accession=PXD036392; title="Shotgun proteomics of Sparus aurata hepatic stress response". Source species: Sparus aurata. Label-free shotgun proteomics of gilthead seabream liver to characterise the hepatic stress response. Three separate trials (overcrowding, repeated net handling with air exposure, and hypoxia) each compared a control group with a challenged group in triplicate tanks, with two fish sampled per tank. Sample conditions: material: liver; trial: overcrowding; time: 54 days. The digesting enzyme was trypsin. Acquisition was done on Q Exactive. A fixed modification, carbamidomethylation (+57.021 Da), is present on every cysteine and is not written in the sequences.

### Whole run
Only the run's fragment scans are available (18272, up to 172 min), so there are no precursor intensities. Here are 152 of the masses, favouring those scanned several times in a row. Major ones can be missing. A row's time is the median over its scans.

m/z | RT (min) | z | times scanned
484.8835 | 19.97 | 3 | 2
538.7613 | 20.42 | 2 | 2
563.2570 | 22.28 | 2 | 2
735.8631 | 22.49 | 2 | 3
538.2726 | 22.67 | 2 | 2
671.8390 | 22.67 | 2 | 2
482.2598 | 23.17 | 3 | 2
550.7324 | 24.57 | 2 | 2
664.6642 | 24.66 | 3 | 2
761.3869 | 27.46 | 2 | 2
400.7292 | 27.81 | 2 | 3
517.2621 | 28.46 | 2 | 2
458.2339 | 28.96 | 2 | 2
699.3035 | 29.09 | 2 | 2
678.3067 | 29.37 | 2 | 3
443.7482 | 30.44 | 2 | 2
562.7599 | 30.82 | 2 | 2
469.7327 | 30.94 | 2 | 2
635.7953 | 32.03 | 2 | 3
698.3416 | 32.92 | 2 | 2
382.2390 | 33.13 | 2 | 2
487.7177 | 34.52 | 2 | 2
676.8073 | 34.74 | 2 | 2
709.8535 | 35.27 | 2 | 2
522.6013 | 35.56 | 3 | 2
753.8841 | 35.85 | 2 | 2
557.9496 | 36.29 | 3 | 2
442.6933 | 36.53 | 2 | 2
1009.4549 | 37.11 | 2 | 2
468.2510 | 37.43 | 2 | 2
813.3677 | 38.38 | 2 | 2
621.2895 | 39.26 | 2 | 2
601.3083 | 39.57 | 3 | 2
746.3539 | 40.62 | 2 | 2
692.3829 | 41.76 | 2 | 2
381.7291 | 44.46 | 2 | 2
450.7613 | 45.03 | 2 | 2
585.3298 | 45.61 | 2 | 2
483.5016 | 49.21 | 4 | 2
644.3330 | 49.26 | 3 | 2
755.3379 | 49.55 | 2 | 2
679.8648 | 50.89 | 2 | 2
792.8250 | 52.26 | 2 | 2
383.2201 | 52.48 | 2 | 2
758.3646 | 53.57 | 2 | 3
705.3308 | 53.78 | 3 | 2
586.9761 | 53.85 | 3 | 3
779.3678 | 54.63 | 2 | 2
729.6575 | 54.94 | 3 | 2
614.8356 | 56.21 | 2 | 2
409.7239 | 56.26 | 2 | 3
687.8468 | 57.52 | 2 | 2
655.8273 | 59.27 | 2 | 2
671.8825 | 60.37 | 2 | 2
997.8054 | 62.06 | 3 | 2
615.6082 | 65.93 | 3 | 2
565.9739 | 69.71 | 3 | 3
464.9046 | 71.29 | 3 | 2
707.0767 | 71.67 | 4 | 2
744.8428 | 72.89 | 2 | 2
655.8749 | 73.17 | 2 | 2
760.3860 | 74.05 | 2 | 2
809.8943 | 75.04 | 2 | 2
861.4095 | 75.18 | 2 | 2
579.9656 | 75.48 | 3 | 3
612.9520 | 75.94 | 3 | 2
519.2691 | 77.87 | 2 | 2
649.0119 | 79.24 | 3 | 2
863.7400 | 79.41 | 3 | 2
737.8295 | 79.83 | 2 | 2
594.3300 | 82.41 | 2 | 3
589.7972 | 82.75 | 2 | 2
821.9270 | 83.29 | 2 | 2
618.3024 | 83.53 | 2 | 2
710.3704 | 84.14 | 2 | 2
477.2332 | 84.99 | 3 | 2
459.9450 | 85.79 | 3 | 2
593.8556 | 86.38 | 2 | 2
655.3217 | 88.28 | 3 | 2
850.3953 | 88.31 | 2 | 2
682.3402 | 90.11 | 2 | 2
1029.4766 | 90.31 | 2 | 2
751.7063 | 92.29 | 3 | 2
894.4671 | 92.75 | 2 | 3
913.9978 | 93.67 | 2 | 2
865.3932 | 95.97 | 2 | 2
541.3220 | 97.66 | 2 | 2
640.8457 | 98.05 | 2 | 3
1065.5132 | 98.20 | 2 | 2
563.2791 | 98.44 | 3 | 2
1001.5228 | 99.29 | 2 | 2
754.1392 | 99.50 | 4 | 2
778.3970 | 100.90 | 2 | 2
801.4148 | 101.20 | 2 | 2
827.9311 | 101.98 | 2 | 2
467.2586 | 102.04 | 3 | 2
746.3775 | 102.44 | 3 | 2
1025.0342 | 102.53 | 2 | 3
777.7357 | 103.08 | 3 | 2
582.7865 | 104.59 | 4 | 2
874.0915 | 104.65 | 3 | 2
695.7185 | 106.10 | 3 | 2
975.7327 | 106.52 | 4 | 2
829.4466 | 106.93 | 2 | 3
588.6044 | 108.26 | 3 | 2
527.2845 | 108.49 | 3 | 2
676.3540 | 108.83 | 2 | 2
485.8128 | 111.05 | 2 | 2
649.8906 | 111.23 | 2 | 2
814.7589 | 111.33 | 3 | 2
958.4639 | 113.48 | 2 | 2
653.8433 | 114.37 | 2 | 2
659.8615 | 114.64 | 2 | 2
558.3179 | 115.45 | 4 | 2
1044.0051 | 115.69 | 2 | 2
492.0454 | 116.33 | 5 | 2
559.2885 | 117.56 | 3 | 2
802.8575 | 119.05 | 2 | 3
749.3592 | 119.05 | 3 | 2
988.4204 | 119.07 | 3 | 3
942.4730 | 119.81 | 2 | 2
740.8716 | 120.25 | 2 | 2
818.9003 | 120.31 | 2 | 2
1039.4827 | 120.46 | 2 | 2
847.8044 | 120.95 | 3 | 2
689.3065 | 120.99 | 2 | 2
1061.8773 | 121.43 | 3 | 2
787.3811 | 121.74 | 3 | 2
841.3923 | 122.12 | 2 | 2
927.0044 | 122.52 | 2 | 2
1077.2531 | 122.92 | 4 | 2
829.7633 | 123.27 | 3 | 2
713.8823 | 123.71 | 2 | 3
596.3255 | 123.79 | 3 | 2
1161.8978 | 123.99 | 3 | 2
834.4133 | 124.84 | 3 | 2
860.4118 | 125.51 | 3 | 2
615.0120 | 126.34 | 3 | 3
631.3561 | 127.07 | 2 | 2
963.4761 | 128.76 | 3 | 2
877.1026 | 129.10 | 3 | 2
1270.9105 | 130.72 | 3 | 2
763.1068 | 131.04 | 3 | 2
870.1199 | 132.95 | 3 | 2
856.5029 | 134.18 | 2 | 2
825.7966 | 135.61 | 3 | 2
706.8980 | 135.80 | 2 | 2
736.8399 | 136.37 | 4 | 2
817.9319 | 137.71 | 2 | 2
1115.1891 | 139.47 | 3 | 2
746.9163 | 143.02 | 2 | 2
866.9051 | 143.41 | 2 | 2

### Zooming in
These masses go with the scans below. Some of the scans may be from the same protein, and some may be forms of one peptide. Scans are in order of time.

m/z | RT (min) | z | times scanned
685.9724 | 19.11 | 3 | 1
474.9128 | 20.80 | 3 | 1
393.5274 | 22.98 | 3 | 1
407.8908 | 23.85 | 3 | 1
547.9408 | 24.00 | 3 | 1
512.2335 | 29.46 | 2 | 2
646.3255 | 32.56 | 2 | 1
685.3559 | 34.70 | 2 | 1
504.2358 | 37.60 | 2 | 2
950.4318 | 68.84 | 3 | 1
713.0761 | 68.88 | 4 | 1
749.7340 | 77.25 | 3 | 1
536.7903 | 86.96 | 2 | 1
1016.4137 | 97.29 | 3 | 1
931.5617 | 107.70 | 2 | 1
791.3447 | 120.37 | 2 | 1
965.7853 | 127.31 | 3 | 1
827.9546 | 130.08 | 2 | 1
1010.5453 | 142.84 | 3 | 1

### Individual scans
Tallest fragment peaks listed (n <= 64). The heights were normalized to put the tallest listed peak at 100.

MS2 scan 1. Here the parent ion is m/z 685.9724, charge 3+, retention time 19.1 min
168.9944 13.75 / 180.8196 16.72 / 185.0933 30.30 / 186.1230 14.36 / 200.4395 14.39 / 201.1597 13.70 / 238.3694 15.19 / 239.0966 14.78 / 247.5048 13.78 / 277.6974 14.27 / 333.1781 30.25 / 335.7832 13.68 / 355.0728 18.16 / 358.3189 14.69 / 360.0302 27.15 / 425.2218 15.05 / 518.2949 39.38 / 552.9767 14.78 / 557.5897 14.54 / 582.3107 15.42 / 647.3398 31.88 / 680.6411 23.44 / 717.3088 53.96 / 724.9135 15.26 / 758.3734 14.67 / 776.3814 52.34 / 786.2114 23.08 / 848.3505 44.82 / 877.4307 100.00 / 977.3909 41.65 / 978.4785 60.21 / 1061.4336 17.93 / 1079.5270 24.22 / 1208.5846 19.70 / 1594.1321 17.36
Rank 1: KSENEEMETTTEEGKGEK - 99%
Peak annotations:
| m/z | ion |
|---|---|
| 333.18 | y3 |
| 518.29 | y5 |
| 647.34 | y6 |
| 776.38 | y7 |
| 877.43 | y8 |
| 978.48 | y9 |
| 1079.53 | y10 |
| 717.31 | b6 |
| 848.35 | b7 |
| 977.39 | b8 |
| 758.37 | y7-H2O |
| 186.12 | int(GK) |

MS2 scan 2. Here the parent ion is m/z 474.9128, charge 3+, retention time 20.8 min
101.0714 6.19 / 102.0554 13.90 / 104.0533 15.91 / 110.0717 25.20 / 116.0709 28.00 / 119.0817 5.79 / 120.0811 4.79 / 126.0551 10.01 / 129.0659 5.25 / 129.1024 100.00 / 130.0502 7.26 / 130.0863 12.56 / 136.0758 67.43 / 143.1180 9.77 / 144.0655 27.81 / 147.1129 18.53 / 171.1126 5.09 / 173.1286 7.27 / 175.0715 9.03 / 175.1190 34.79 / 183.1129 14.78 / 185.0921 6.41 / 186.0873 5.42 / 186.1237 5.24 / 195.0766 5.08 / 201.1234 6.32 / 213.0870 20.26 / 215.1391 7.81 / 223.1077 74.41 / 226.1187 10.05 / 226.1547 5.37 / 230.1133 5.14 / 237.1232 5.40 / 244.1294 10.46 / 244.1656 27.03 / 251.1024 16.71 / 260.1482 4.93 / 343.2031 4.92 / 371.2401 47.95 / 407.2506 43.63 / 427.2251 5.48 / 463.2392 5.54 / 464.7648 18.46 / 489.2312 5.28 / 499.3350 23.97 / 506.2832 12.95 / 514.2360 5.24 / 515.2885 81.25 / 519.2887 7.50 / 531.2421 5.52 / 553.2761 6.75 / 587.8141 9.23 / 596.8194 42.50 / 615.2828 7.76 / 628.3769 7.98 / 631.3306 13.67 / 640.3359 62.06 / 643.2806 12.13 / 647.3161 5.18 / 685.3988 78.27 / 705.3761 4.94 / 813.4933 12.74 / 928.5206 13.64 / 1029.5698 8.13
Rank 1: (+42.01)-TSYTDKGEKPVR - 99%
Peak annotations:
| m/z | ion |
|---|---|
| 175.12 | y1 |
| 371.24 | y3 |
| 186.12 | y3++ |
| 499.34 | y4 |
| 628.38 | y5 |
| 685.40 | y6 |
| 343.20 | y6++ |
| 813.49 | y7 |
| 407.25 | y7++ |
| 928.52 | y8 |
| 464.76 | y8++ |
| 1029.57 | y9 |
| 515.29 | y9++ |
| 596.82 | y10++ |
| 640.34 | y11++ |
| 427.23 | y11+++ |
| 144.07 | b1 |
| 506.28 | y9-H2O++ |
| 587.81 | y10-H2O++ |
| 631.33 | y11-H2O++ |
| 213.09 | b2-H2O |
| 116.07 | a1 |
| 223.11 | int(SY-CO) |
| 226.15 | int(KP) |
| 244.13 | int(DK) |
| 251.10 | int(SY) |
| 102.06 | immonium E |
| 136.08 | immonium Y |

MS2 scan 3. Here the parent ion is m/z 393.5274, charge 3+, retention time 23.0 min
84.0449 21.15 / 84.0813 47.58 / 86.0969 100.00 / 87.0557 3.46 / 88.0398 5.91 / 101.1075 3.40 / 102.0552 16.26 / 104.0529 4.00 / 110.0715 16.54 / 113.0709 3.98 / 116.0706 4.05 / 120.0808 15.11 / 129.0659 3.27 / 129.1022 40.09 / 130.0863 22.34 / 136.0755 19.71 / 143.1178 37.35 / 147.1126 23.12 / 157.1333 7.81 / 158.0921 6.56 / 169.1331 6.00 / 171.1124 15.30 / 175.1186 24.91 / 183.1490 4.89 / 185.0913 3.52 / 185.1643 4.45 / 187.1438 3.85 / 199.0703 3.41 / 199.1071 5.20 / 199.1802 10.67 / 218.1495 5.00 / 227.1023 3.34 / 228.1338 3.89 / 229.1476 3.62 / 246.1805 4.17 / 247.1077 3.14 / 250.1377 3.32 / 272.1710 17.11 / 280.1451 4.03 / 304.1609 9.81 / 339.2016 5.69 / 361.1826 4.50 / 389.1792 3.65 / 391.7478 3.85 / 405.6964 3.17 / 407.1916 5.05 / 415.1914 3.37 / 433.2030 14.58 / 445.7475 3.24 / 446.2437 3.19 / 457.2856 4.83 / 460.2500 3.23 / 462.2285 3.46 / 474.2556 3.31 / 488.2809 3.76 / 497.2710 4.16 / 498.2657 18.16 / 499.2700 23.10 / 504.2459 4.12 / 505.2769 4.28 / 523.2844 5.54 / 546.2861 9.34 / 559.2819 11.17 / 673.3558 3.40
Rank 1: KYDPELEER - 99%
Peak annotations:
| m/z | ion |
|---|---|
| 175.12 | y1 |
| 304.16 | y2 |
| 433.20 | y3 |
| 546.29 | y4 |
| 407.19 | b3 |
| 504.25 | b4 |
| 158.09 | y1-NH3 |
| 415.19 | y3-H2O |
| 389.18 | b3-H2O |
| 101.11 | a1 |
| 84.04 | immonium E-H2O |
| 84.08 | immonium K-NH3 |
| 86.10 | immonium L/I |
| 88.04 | immonium D |
| 102.06 | immonium E |
| 136.08 | immonium Y |

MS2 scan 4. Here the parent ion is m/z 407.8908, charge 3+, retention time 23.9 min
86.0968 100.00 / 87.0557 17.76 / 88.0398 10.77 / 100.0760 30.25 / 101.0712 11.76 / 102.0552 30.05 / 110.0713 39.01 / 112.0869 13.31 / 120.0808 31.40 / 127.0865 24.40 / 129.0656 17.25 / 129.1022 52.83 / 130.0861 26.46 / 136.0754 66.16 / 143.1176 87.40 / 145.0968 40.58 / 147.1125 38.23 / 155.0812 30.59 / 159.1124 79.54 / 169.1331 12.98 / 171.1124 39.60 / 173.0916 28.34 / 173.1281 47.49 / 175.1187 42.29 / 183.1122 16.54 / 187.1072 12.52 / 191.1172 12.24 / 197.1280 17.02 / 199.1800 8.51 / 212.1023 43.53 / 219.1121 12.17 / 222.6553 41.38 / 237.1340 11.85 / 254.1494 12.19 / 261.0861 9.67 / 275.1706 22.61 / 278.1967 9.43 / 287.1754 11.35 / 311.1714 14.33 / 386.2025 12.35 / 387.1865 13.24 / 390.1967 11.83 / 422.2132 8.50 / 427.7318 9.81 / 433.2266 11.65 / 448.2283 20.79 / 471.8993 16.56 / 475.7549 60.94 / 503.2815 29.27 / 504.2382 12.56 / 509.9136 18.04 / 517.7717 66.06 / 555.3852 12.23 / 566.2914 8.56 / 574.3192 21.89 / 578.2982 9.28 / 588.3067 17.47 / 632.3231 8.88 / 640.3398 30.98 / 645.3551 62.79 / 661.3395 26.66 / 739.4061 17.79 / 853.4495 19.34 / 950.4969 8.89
Rank 1: ATVPNVHVQEK - 99%
Peak annotations:
| m/z | ion |
|---|---|
| 147.11 | y1 |
| 503.28 | y4 |
| 640.34 | y5 |
| 739.41 | y6 |
| 853.45 | y7 |
| 950.50 | y8 |
| 475.75 | y8++ |
| 173.09 | b2 |
| 129.10 | y1-H2O |
| 130.09 | y1-NH3 |
| 386.20 | y3-H2O |
| 387.19 | y3-NH3 |
| 155.08 | b2-H2O |
| 254.15 | b3-H2O |
| 145.10 | a2 |
| 311.17 | int(VPN) |
| 448.23 | int(PNVH) |
| 87.06 | immonium N |
| 101.07 | immonium Q |
| 102.06 | immonium E |
| 110.07 | immonium H |

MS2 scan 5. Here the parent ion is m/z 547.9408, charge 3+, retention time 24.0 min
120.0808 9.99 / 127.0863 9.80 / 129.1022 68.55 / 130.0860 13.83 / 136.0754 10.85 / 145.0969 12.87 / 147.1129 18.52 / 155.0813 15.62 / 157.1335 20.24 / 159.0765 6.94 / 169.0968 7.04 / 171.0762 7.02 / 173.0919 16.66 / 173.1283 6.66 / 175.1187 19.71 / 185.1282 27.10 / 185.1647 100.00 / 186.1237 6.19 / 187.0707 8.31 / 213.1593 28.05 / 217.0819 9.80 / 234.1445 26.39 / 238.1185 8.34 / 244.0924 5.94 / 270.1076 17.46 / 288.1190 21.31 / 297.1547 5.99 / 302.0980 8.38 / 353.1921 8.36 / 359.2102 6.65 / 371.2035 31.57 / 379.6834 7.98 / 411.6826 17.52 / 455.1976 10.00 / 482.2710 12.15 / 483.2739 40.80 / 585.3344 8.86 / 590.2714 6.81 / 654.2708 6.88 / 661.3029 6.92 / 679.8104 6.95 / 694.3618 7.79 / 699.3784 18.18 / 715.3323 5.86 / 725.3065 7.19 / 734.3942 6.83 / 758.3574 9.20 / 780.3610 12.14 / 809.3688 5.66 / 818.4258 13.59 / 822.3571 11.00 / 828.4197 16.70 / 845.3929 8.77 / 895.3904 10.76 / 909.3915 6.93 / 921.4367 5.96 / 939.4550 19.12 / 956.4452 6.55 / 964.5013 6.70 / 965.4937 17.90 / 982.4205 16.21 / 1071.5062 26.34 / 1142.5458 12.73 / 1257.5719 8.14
Rank 1: VIATDADQENTLHSK - 99%
Peak annotations:
| m/z | ion |
|---|---|
| 147.11 | y1 |
| 234.14 | y2 |
| 371.20 | y3 |
| 585.33 | y5 |
| 699.38 | y6 |
| 828.42 | y7 |
| 1071.51 | y9 |
| 1142.55 | y10 |
| 1257.57 | y11 |
| 679.81 | y12++ |
| 715.33 | y13++ |
| 213.16 | b2 |
| 129.10 | y1-H2O |
| 130.09 | y1-NH3 |
| 353.19 | y3-H2O |
| 939.46 | y8-NH3 |
| 185.16 | a2 |
| 270.11 | int(ATD-H2O) |
| 288.12 | int(ATD) |
| 302.10 | int(DAD) |

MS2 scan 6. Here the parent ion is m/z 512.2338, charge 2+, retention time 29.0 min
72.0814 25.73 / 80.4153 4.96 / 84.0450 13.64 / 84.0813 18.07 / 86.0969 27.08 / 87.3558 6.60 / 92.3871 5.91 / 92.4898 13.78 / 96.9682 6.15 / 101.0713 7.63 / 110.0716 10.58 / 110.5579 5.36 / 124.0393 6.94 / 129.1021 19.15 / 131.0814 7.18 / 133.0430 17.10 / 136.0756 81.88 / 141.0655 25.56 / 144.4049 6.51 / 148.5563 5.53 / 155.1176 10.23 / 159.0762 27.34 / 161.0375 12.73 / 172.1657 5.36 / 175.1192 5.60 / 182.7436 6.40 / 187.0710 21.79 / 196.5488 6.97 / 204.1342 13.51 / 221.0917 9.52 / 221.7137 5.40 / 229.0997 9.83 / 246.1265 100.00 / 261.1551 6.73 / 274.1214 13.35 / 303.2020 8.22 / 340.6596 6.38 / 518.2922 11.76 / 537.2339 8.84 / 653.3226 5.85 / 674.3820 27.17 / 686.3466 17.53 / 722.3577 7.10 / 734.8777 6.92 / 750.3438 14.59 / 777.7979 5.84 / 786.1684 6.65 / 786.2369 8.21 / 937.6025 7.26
Rank 1: CIVNM(+15.99)EGGK - 99%
Peak annotations:
| m/z | ion |
|---|---|
| 204.13 | y2 |
| 261.16 | y3 |
| 537.23 | y5 |
| 750.34 | y7 |
| 274.12 | b2 |
| 129.10 | y1-H2O |
| 686.35 | y7-CH4SO |
| 133.04 | a1 |
| 246.13 | a2 |
| 72.08 | immonium V |
| 84.05 | immonium E-H2O |
| 84.08 | immonium K-NH3 |
| 86.10 | immonium L/I |

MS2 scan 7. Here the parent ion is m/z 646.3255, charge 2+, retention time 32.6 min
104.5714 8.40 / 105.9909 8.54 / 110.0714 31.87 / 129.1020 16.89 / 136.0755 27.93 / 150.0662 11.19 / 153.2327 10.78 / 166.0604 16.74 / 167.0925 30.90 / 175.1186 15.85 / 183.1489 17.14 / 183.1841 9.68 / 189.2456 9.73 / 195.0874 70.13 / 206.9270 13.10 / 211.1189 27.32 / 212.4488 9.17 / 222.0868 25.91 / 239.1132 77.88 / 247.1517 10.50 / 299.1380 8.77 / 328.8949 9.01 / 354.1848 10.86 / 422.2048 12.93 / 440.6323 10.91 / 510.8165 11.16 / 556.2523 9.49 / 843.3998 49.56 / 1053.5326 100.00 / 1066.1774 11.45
Rank 1: THPIPYTYGSR - 90%
Peak annotations:
| m/z | ion |
|---|---|
| 175.12 | y1 |
| 843.40 | y7 |
| 422.20 | y7++ |
| 1053.53 | y9 |
| 239.11 | b2 |
| 211.12 | a2 |
| 110.07 | immonium H |
| 136.08 | immonium Y |

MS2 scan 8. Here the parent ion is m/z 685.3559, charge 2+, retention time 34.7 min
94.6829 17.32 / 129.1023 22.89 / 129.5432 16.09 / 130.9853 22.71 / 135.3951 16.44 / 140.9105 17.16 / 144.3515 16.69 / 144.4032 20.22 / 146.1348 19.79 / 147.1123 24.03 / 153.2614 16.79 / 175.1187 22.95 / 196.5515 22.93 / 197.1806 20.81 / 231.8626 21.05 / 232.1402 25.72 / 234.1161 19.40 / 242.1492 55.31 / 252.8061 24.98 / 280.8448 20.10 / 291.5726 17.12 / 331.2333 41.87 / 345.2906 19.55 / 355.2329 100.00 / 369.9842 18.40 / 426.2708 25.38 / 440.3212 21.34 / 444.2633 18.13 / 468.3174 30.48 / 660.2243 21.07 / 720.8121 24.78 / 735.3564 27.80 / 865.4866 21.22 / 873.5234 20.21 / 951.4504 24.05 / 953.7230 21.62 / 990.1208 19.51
Rank 1: no reliable match

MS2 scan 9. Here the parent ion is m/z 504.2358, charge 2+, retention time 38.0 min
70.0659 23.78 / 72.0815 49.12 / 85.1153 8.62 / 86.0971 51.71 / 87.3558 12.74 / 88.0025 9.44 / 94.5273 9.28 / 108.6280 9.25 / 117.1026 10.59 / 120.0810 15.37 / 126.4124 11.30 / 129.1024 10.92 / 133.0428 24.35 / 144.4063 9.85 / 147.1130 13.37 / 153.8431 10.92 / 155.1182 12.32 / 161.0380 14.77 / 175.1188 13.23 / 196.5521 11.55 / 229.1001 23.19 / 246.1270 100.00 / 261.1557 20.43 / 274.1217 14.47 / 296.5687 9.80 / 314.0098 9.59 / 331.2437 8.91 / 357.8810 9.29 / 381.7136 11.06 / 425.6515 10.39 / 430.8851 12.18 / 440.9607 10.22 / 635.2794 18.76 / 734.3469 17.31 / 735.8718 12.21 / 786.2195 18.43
Against scan 6, the neutral mass is about 16.00 Da lighter. Recurring here: that scan's b2 and y3. Moved by the same mass: that scan's y7 to 734.35.
Rank 1: CIVNMEGGK - 95%
Peak annotations:
| m/z | ion |
|---|---|
| 147.11 | y1 |
| 261.16 | y3 |
| 635.28 | y6 |
| 734.35 | y7 |
| 274.12 | b2 |
| 129.10 | y1-H2O |
| 133.04 | a1 |
| 246.13 | a2 |
| 72.08 | immonium V |
| 86.10 | immonium L/I |

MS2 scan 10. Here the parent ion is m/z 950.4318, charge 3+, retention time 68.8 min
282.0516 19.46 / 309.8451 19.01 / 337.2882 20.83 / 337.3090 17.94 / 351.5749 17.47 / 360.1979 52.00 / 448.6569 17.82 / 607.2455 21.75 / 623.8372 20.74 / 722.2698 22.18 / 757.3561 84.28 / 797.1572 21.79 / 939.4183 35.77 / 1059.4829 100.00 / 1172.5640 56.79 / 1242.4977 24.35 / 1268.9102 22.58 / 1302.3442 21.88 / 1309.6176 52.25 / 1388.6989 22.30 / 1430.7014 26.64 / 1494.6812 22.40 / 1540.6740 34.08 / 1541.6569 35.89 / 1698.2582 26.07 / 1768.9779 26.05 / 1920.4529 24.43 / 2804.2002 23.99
Rank 1: GRYDDDSSFAQLNAHLSSQPGGADANR - 90%
Peak annotations:
| m/z | ion |
|---|---|
| 360.20 | y3 |
| 757.36 | y8 |
| 1059.48 | y11 |
| 1172.56 | y12 |
| 1309.62 | y13 |
| 1494.68 | y15 |
| 607.25 | b5 |
| 722.27 | b6 |
| 1242.50 | b11 |
| 1540.67 | b14 |
| 939.42 | b17++ |

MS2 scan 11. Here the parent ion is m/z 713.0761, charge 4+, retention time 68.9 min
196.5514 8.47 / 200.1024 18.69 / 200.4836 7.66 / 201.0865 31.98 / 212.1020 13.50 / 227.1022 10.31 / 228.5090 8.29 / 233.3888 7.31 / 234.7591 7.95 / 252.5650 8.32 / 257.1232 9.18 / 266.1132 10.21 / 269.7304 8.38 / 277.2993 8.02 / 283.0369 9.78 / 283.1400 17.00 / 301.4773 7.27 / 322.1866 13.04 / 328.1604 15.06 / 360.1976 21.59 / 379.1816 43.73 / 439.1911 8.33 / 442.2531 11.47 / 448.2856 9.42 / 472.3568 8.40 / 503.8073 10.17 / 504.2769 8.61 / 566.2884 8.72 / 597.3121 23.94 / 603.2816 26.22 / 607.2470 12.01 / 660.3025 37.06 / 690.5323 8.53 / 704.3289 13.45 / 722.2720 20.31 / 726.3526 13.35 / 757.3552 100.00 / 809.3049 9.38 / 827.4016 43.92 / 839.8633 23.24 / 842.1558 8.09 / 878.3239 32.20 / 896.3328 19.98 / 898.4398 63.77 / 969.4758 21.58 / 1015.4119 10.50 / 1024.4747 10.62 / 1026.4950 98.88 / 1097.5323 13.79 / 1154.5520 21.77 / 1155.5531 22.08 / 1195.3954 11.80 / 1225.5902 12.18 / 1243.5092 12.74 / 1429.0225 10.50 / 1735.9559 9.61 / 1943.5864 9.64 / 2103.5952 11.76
The same neutral mass as scan 10, in a different charge state and at about the same time. Recurring here: scan 10's b5, b6, y3 and y8.
Rank 1: GRYDDDSSFAQLNAHLSSQPGGADANR - 90%
Peak annotations:
| m/z | ion |
|---|---|
| 360.20 | y3 |
| 603.28 | y6 |
| 660.30 | y7 |
| 757.36 | y8 |
| 379.18 | y8++ |
| 607.25 | b5 |
| 722.27 | b6 |
| 809.30 | b7 |
| 896.33 | b8 |
| 1154.55 | y12-H2O |
| 878.32 | b8-H2O |
| 212.10 | int(PGG) |
| 283.14 | int(QPG) |
| 1155.55 | y12-H2O M+1 |
Likely also present: AEAGAGAATEFQFR [z=2] - b2 201.09, y2 322.19, y4 597.31, y5 726.35, y6 827.40, y7 898.44, y8 969.48, y9 1026.50, y10 1097.53, y12 1225.59

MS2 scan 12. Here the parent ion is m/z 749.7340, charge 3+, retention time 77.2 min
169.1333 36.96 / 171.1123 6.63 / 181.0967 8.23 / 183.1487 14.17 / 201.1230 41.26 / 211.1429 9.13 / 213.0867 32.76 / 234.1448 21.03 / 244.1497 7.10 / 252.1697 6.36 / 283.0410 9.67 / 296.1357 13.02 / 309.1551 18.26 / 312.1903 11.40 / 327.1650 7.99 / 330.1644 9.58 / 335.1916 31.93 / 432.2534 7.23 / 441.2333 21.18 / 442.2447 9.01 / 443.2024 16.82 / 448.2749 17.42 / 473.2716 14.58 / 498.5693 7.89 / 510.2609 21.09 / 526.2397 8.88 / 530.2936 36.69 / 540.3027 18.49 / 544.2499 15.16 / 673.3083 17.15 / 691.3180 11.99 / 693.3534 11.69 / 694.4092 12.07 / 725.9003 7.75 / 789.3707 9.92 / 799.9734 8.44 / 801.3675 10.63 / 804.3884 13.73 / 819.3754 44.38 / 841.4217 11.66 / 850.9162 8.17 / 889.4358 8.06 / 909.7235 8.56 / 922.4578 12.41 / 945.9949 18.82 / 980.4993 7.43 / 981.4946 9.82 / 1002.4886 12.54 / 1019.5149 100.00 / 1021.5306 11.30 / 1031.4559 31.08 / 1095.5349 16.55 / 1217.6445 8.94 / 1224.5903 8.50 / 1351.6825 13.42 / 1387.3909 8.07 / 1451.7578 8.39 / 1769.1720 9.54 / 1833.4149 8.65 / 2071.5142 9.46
Rank 1: DIKPITEVKQN(+0.98)GNDFVITSK - 85%; alternatively DIKPITEVKQNGN(+0.98)DFVITSK - 5%
These differ only in where the modification sits.
Peak annotations for the first candidate:
| m/z | ion |
|---|---|
| 234.14 | y2 |
| 335.19 | y3 |
| 448.27 | y4 |
| 694.41 | y6 |
| 980.50 | y9 |
| 1095.53 | y10 |
| 1351.68 | y12 |
| 945.99 | y17++ |
| 850.92 | b15++ |
| 201.12 | a2 |

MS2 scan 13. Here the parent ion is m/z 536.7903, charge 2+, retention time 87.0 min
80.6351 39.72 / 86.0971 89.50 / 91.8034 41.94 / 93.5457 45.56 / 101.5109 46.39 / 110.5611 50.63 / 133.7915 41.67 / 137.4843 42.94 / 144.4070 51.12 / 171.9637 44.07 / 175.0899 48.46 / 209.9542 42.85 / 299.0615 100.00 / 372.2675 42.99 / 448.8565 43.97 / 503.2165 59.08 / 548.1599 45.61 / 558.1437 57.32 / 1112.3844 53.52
Rank 1: TSENAVPKAR - 60%; alternatively something else - 40%
Peak annotations:
| m/z | ion |
|---|---|
| 503.22 | b5 |

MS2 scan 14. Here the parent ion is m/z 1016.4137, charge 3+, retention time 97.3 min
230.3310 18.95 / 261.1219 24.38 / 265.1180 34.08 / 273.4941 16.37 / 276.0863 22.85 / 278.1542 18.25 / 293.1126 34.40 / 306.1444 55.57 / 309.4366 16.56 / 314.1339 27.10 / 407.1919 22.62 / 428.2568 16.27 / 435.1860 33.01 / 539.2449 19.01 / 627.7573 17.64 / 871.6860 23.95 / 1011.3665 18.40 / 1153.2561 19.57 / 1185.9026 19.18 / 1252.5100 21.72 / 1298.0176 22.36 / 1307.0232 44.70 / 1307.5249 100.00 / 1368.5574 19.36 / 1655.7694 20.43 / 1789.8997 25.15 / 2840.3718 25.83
Rank 1: AAYEPTDEECEWKADEEEELTDEMK - 60%; alternatively something else - 40%
Peak annotations:
| m/z | ion |
|---|---|
| 278.15 | y2 |
| 407.19 | y3 |
| 1252.51 | y10 |
| 1307.02 | y21++ |
| 306.14 | b3 |
| 435.19 | b4 |
| 261.12 | y2-NH3 |
| 1298.02 | y21-H2O++ |
| 314.13 | int(PTD) |
| 1307.52 | y21++ M+1 |

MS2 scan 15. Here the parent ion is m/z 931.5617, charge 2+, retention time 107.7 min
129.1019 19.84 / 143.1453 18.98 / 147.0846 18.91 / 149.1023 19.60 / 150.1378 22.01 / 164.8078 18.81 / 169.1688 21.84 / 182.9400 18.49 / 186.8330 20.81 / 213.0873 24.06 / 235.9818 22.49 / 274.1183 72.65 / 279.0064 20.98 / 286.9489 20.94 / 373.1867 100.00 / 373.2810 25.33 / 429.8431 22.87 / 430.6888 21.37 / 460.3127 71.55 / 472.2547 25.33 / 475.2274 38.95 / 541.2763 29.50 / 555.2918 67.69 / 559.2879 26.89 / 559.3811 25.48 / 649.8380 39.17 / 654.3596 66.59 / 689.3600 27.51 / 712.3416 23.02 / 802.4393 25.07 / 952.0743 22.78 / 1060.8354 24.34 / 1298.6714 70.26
Rank 1: LKTLNMLYKPVTVTLK - 60%; alternatively something else - 40%
Peak annotations:
| m/z | ion |
|---|---|
| 460.31 | y4 |
| 129.10 | y1-H2O |

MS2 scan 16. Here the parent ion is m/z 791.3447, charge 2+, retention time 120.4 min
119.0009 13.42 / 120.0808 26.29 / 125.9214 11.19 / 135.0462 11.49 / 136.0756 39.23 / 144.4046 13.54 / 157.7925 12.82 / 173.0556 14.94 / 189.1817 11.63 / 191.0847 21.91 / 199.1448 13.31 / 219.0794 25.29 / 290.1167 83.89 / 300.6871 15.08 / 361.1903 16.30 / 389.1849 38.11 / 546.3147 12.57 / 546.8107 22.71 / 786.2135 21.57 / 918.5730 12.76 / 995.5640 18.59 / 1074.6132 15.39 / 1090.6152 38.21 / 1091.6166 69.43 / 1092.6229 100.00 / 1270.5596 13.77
Rank 1: MSDDPMNNRDMKK - 60%; alternatively something else - 40%
Peak annotations:
| m/z | ion |
|---|---|
| 219.08 | b2 |
| 191.08 | a2 |

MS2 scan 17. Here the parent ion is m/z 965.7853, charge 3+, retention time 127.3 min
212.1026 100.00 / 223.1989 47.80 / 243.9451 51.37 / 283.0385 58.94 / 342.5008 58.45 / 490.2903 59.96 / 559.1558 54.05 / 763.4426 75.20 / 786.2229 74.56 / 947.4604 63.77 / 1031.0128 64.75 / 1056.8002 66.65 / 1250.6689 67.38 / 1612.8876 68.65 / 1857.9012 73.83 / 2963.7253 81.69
Rank 1: PNFGAAWEEVGDENEKEETFALASVR - 60%; alternatively something else - 40%
Peak annotations:
| m/z | ion |
|---|---|
| 763.44 | y7 |
| 1250.67 | y11 |
| 947.46 | y17++ |
| 212.10 | b2 |

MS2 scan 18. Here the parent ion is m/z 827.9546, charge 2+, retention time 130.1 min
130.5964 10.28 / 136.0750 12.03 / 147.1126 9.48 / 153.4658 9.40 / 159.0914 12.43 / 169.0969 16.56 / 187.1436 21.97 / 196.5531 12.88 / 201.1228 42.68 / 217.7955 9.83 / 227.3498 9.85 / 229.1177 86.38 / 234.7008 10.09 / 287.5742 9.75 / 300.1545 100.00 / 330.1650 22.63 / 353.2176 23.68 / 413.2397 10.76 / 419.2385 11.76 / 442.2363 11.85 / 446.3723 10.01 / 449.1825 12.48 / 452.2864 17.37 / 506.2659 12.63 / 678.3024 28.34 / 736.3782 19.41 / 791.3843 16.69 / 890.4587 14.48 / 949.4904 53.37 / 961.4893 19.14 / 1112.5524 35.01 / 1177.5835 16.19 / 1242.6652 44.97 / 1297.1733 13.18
Rank 1: DLALPAIAVIGDQSSGK - 99%
Peak annotations:
| m/z | ion |
|---|---|
| 147.11 | y1 |
| 678.30 | y7 |
| 791.38 | y8 |
| 890.46 | y9 |
| 961.49 | y10 |
| 1242.67 | y13 |
| 229.12 | b2 |
| 300.15 | b3 |
| 413.24 | b4 |
| 201.12 | a2 |
| 169.10 | int(PA) |
| 353.22 | int(ALPA) |
| 452.29 | int(PAIAV) |
Likely also present: DLADEYGGVMVSFPR [z=2] - y3 419.24, y6 736.38, y9 949.49, y10 1112.55

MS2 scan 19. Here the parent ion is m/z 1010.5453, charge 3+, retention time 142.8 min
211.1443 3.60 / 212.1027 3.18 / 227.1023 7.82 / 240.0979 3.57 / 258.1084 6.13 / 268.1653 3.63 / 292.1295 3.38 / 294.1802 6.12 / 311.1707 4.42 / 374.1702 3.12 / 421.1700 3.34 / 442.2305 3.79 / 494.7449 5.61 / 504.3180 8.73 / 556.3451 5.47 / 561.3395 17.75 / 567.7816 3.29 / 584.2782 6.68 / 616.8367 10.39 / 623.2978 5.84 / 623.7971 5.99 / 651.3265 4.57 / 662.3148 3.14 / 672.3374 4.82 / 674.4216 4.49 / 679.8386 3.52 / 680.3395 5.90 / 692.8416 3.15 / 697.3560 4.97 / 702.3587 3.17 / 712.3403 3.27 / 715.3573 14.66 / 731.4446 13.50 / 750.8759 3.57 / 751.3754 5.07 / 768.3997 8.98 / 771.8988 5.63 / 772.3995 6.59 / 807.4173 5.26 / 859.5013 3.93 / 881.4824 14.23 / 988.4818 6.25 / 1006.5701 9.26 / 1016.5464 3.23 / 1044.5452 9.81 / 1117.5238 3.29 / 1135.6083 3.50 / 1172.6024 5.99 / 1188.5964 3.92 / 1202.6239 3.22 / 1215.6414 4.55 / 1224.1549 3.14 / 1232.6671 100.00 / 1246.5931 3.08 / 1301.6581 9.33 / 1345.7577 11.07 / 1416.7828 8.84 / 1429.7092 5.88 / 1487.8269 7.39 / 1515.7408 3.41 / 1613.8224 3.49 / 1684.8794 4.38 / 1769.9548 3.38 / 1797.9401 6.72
Rank 1: LAPSRQDIYQEQLAAIPEFQGLGPLFK - 99%
Peak annotations:
| m/z | ion |
|---|---|
| 294.18 | y2 |
| 504.32 | y4 |
| 561.34 | y5 |
| 674.42 | y6 |
| 731.44 | y7 |
| 859.50 | y8 |
| 1006.57 | y9 |
| 1135.61 | y10 |
| 1232.67 | y11 |
| 616.84 | y11++ |
| 1345.76 | y12 |
| 1416.78 | y13 |
| 1487.83 | y14 |
| 768.40 | b7 |
| 881.48 | b8 |
| 1044.55 | b9 |
| 1172.60 | b10 |
| 1301.66 | b11 |
| 651.33 | b11++ |
| 1429.71 | b12 |
| 715.36 | b12++ |
| 771.90 | b13++ |
| 1613.82 | b14 |
| 807.42 | b14++ |
| 1684.88 | b15 |
| 1797.94 | b16 |
| 1215.64 | y11-NH3 |
| 751.38 | b7-NH3 |
| 1016.55 | a9 |
| 1769.95 | a16 |
| 211.14 | int(IP) |
| 227.10 | int(PE) |
| 240.10 | int(QE-H2O) |
| 258.11 | int(QE) |
| 268.17 | int(LGP) |
| 292.13 | int(YQ) |
| 374.17 | int(PEF) |
| 421.17 | int(YQE) |
| 442.23 | int(EQLA) |
| 584.28 | int(PSRQD) |
| 672.34 | int(PEFQGL) |
| 772.40 | b13++ M+1 |

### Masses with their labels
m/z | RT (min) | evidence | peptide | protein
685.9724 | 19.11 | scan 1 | KSENEEMETTTEEGKGEK | HSPA4
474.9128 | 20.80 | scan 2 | (+42.01)-TSYTDKGEKPVR | hpda
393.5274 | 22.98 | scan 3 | KYDPELEER | TAGLN
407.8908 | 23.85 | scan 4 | ATVPNVHVQEK | Desmoglein 2 (A0A671Y448)
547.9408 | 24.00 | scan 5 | VIATDADQENTLHSK | Desmoglein 2 (A0A671Y448)
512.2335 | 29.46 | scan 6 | CIVNM(+15.99)EGGK | Fatty acid-binding protein, liver-type (Q4QY75)
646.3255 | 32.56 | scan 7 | THPIPYTYGSR | G6PD
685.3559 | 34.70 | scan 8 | unknown | -
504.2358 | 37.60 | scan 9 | CIVNMEGGK | Fatty acid-binding protein, liver-type (Q4QY75)
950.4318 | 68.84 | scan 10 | GRYDDDSSFAQLNAHLSSQPGGADANR | G6PD
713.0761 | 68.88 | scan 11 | GRYDDDSSFAQLNAHLSSQPGGADANR | G6PD
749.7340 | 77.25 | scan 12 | DIKPITEVKQN(+0.98)GNDFVITSK (site uncertain) | Fatty acid-binding protein, liver-type (Q4QY75)
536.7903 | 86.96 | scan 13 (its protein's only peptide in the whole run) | TSENAVPKAR (uncertain) | cuedc2, if the peptide is right (rests on one peptide)
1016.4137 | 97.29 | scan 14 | AAYEPTDEECEWKADEEEELTDEMK (uncertain) | a variant or close relative of NAP1L1, if the peptide is right
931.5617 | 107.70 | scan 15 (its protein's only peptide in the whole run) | LKTLNMLYKPVTVTLK (uncertain) | Ig-like domain-containing protein (A0A671Y1Y5), if the peptide is right (rests on one peptide)
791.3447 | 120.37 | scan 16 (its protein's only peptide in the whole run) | MSDDPMNNRDMKK (uncertain) | VAV2, if the peptide is right (rests on one peptide)
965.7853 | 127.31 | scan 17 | PNFGAAWEEVGDENEKEETFALASVR (uncertain) | COPG2, if the peptide is right
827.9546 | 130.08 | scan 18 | DLALPAIAVIGDQSSGK | Mx1
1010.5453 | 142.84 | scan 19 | LAPSRQDIYQEQLAAIPEFQGLGPLFK | COPG2

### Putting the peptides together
- Scans 4 and 5: 2 peptides of Desmoglein 2 (LOC115573164, A0A671Y448). These scans cover residues 162-176 and 800-810 of its 1003 residues.
- Scans 6, 9 and 12: 2 peptides of Fatty acid-binding protein, liver-type (Q4QY75). These scans cover residues 34-53 and 81-89 of its 126 residues.
- Scans 7, 10 and 11: 2 peptides of Glucose-6-phosphate 1-dehydrogenase (G6PD, A0A671XWC8). These scans cover residues 135-161 and 502-512 of its 540 residues.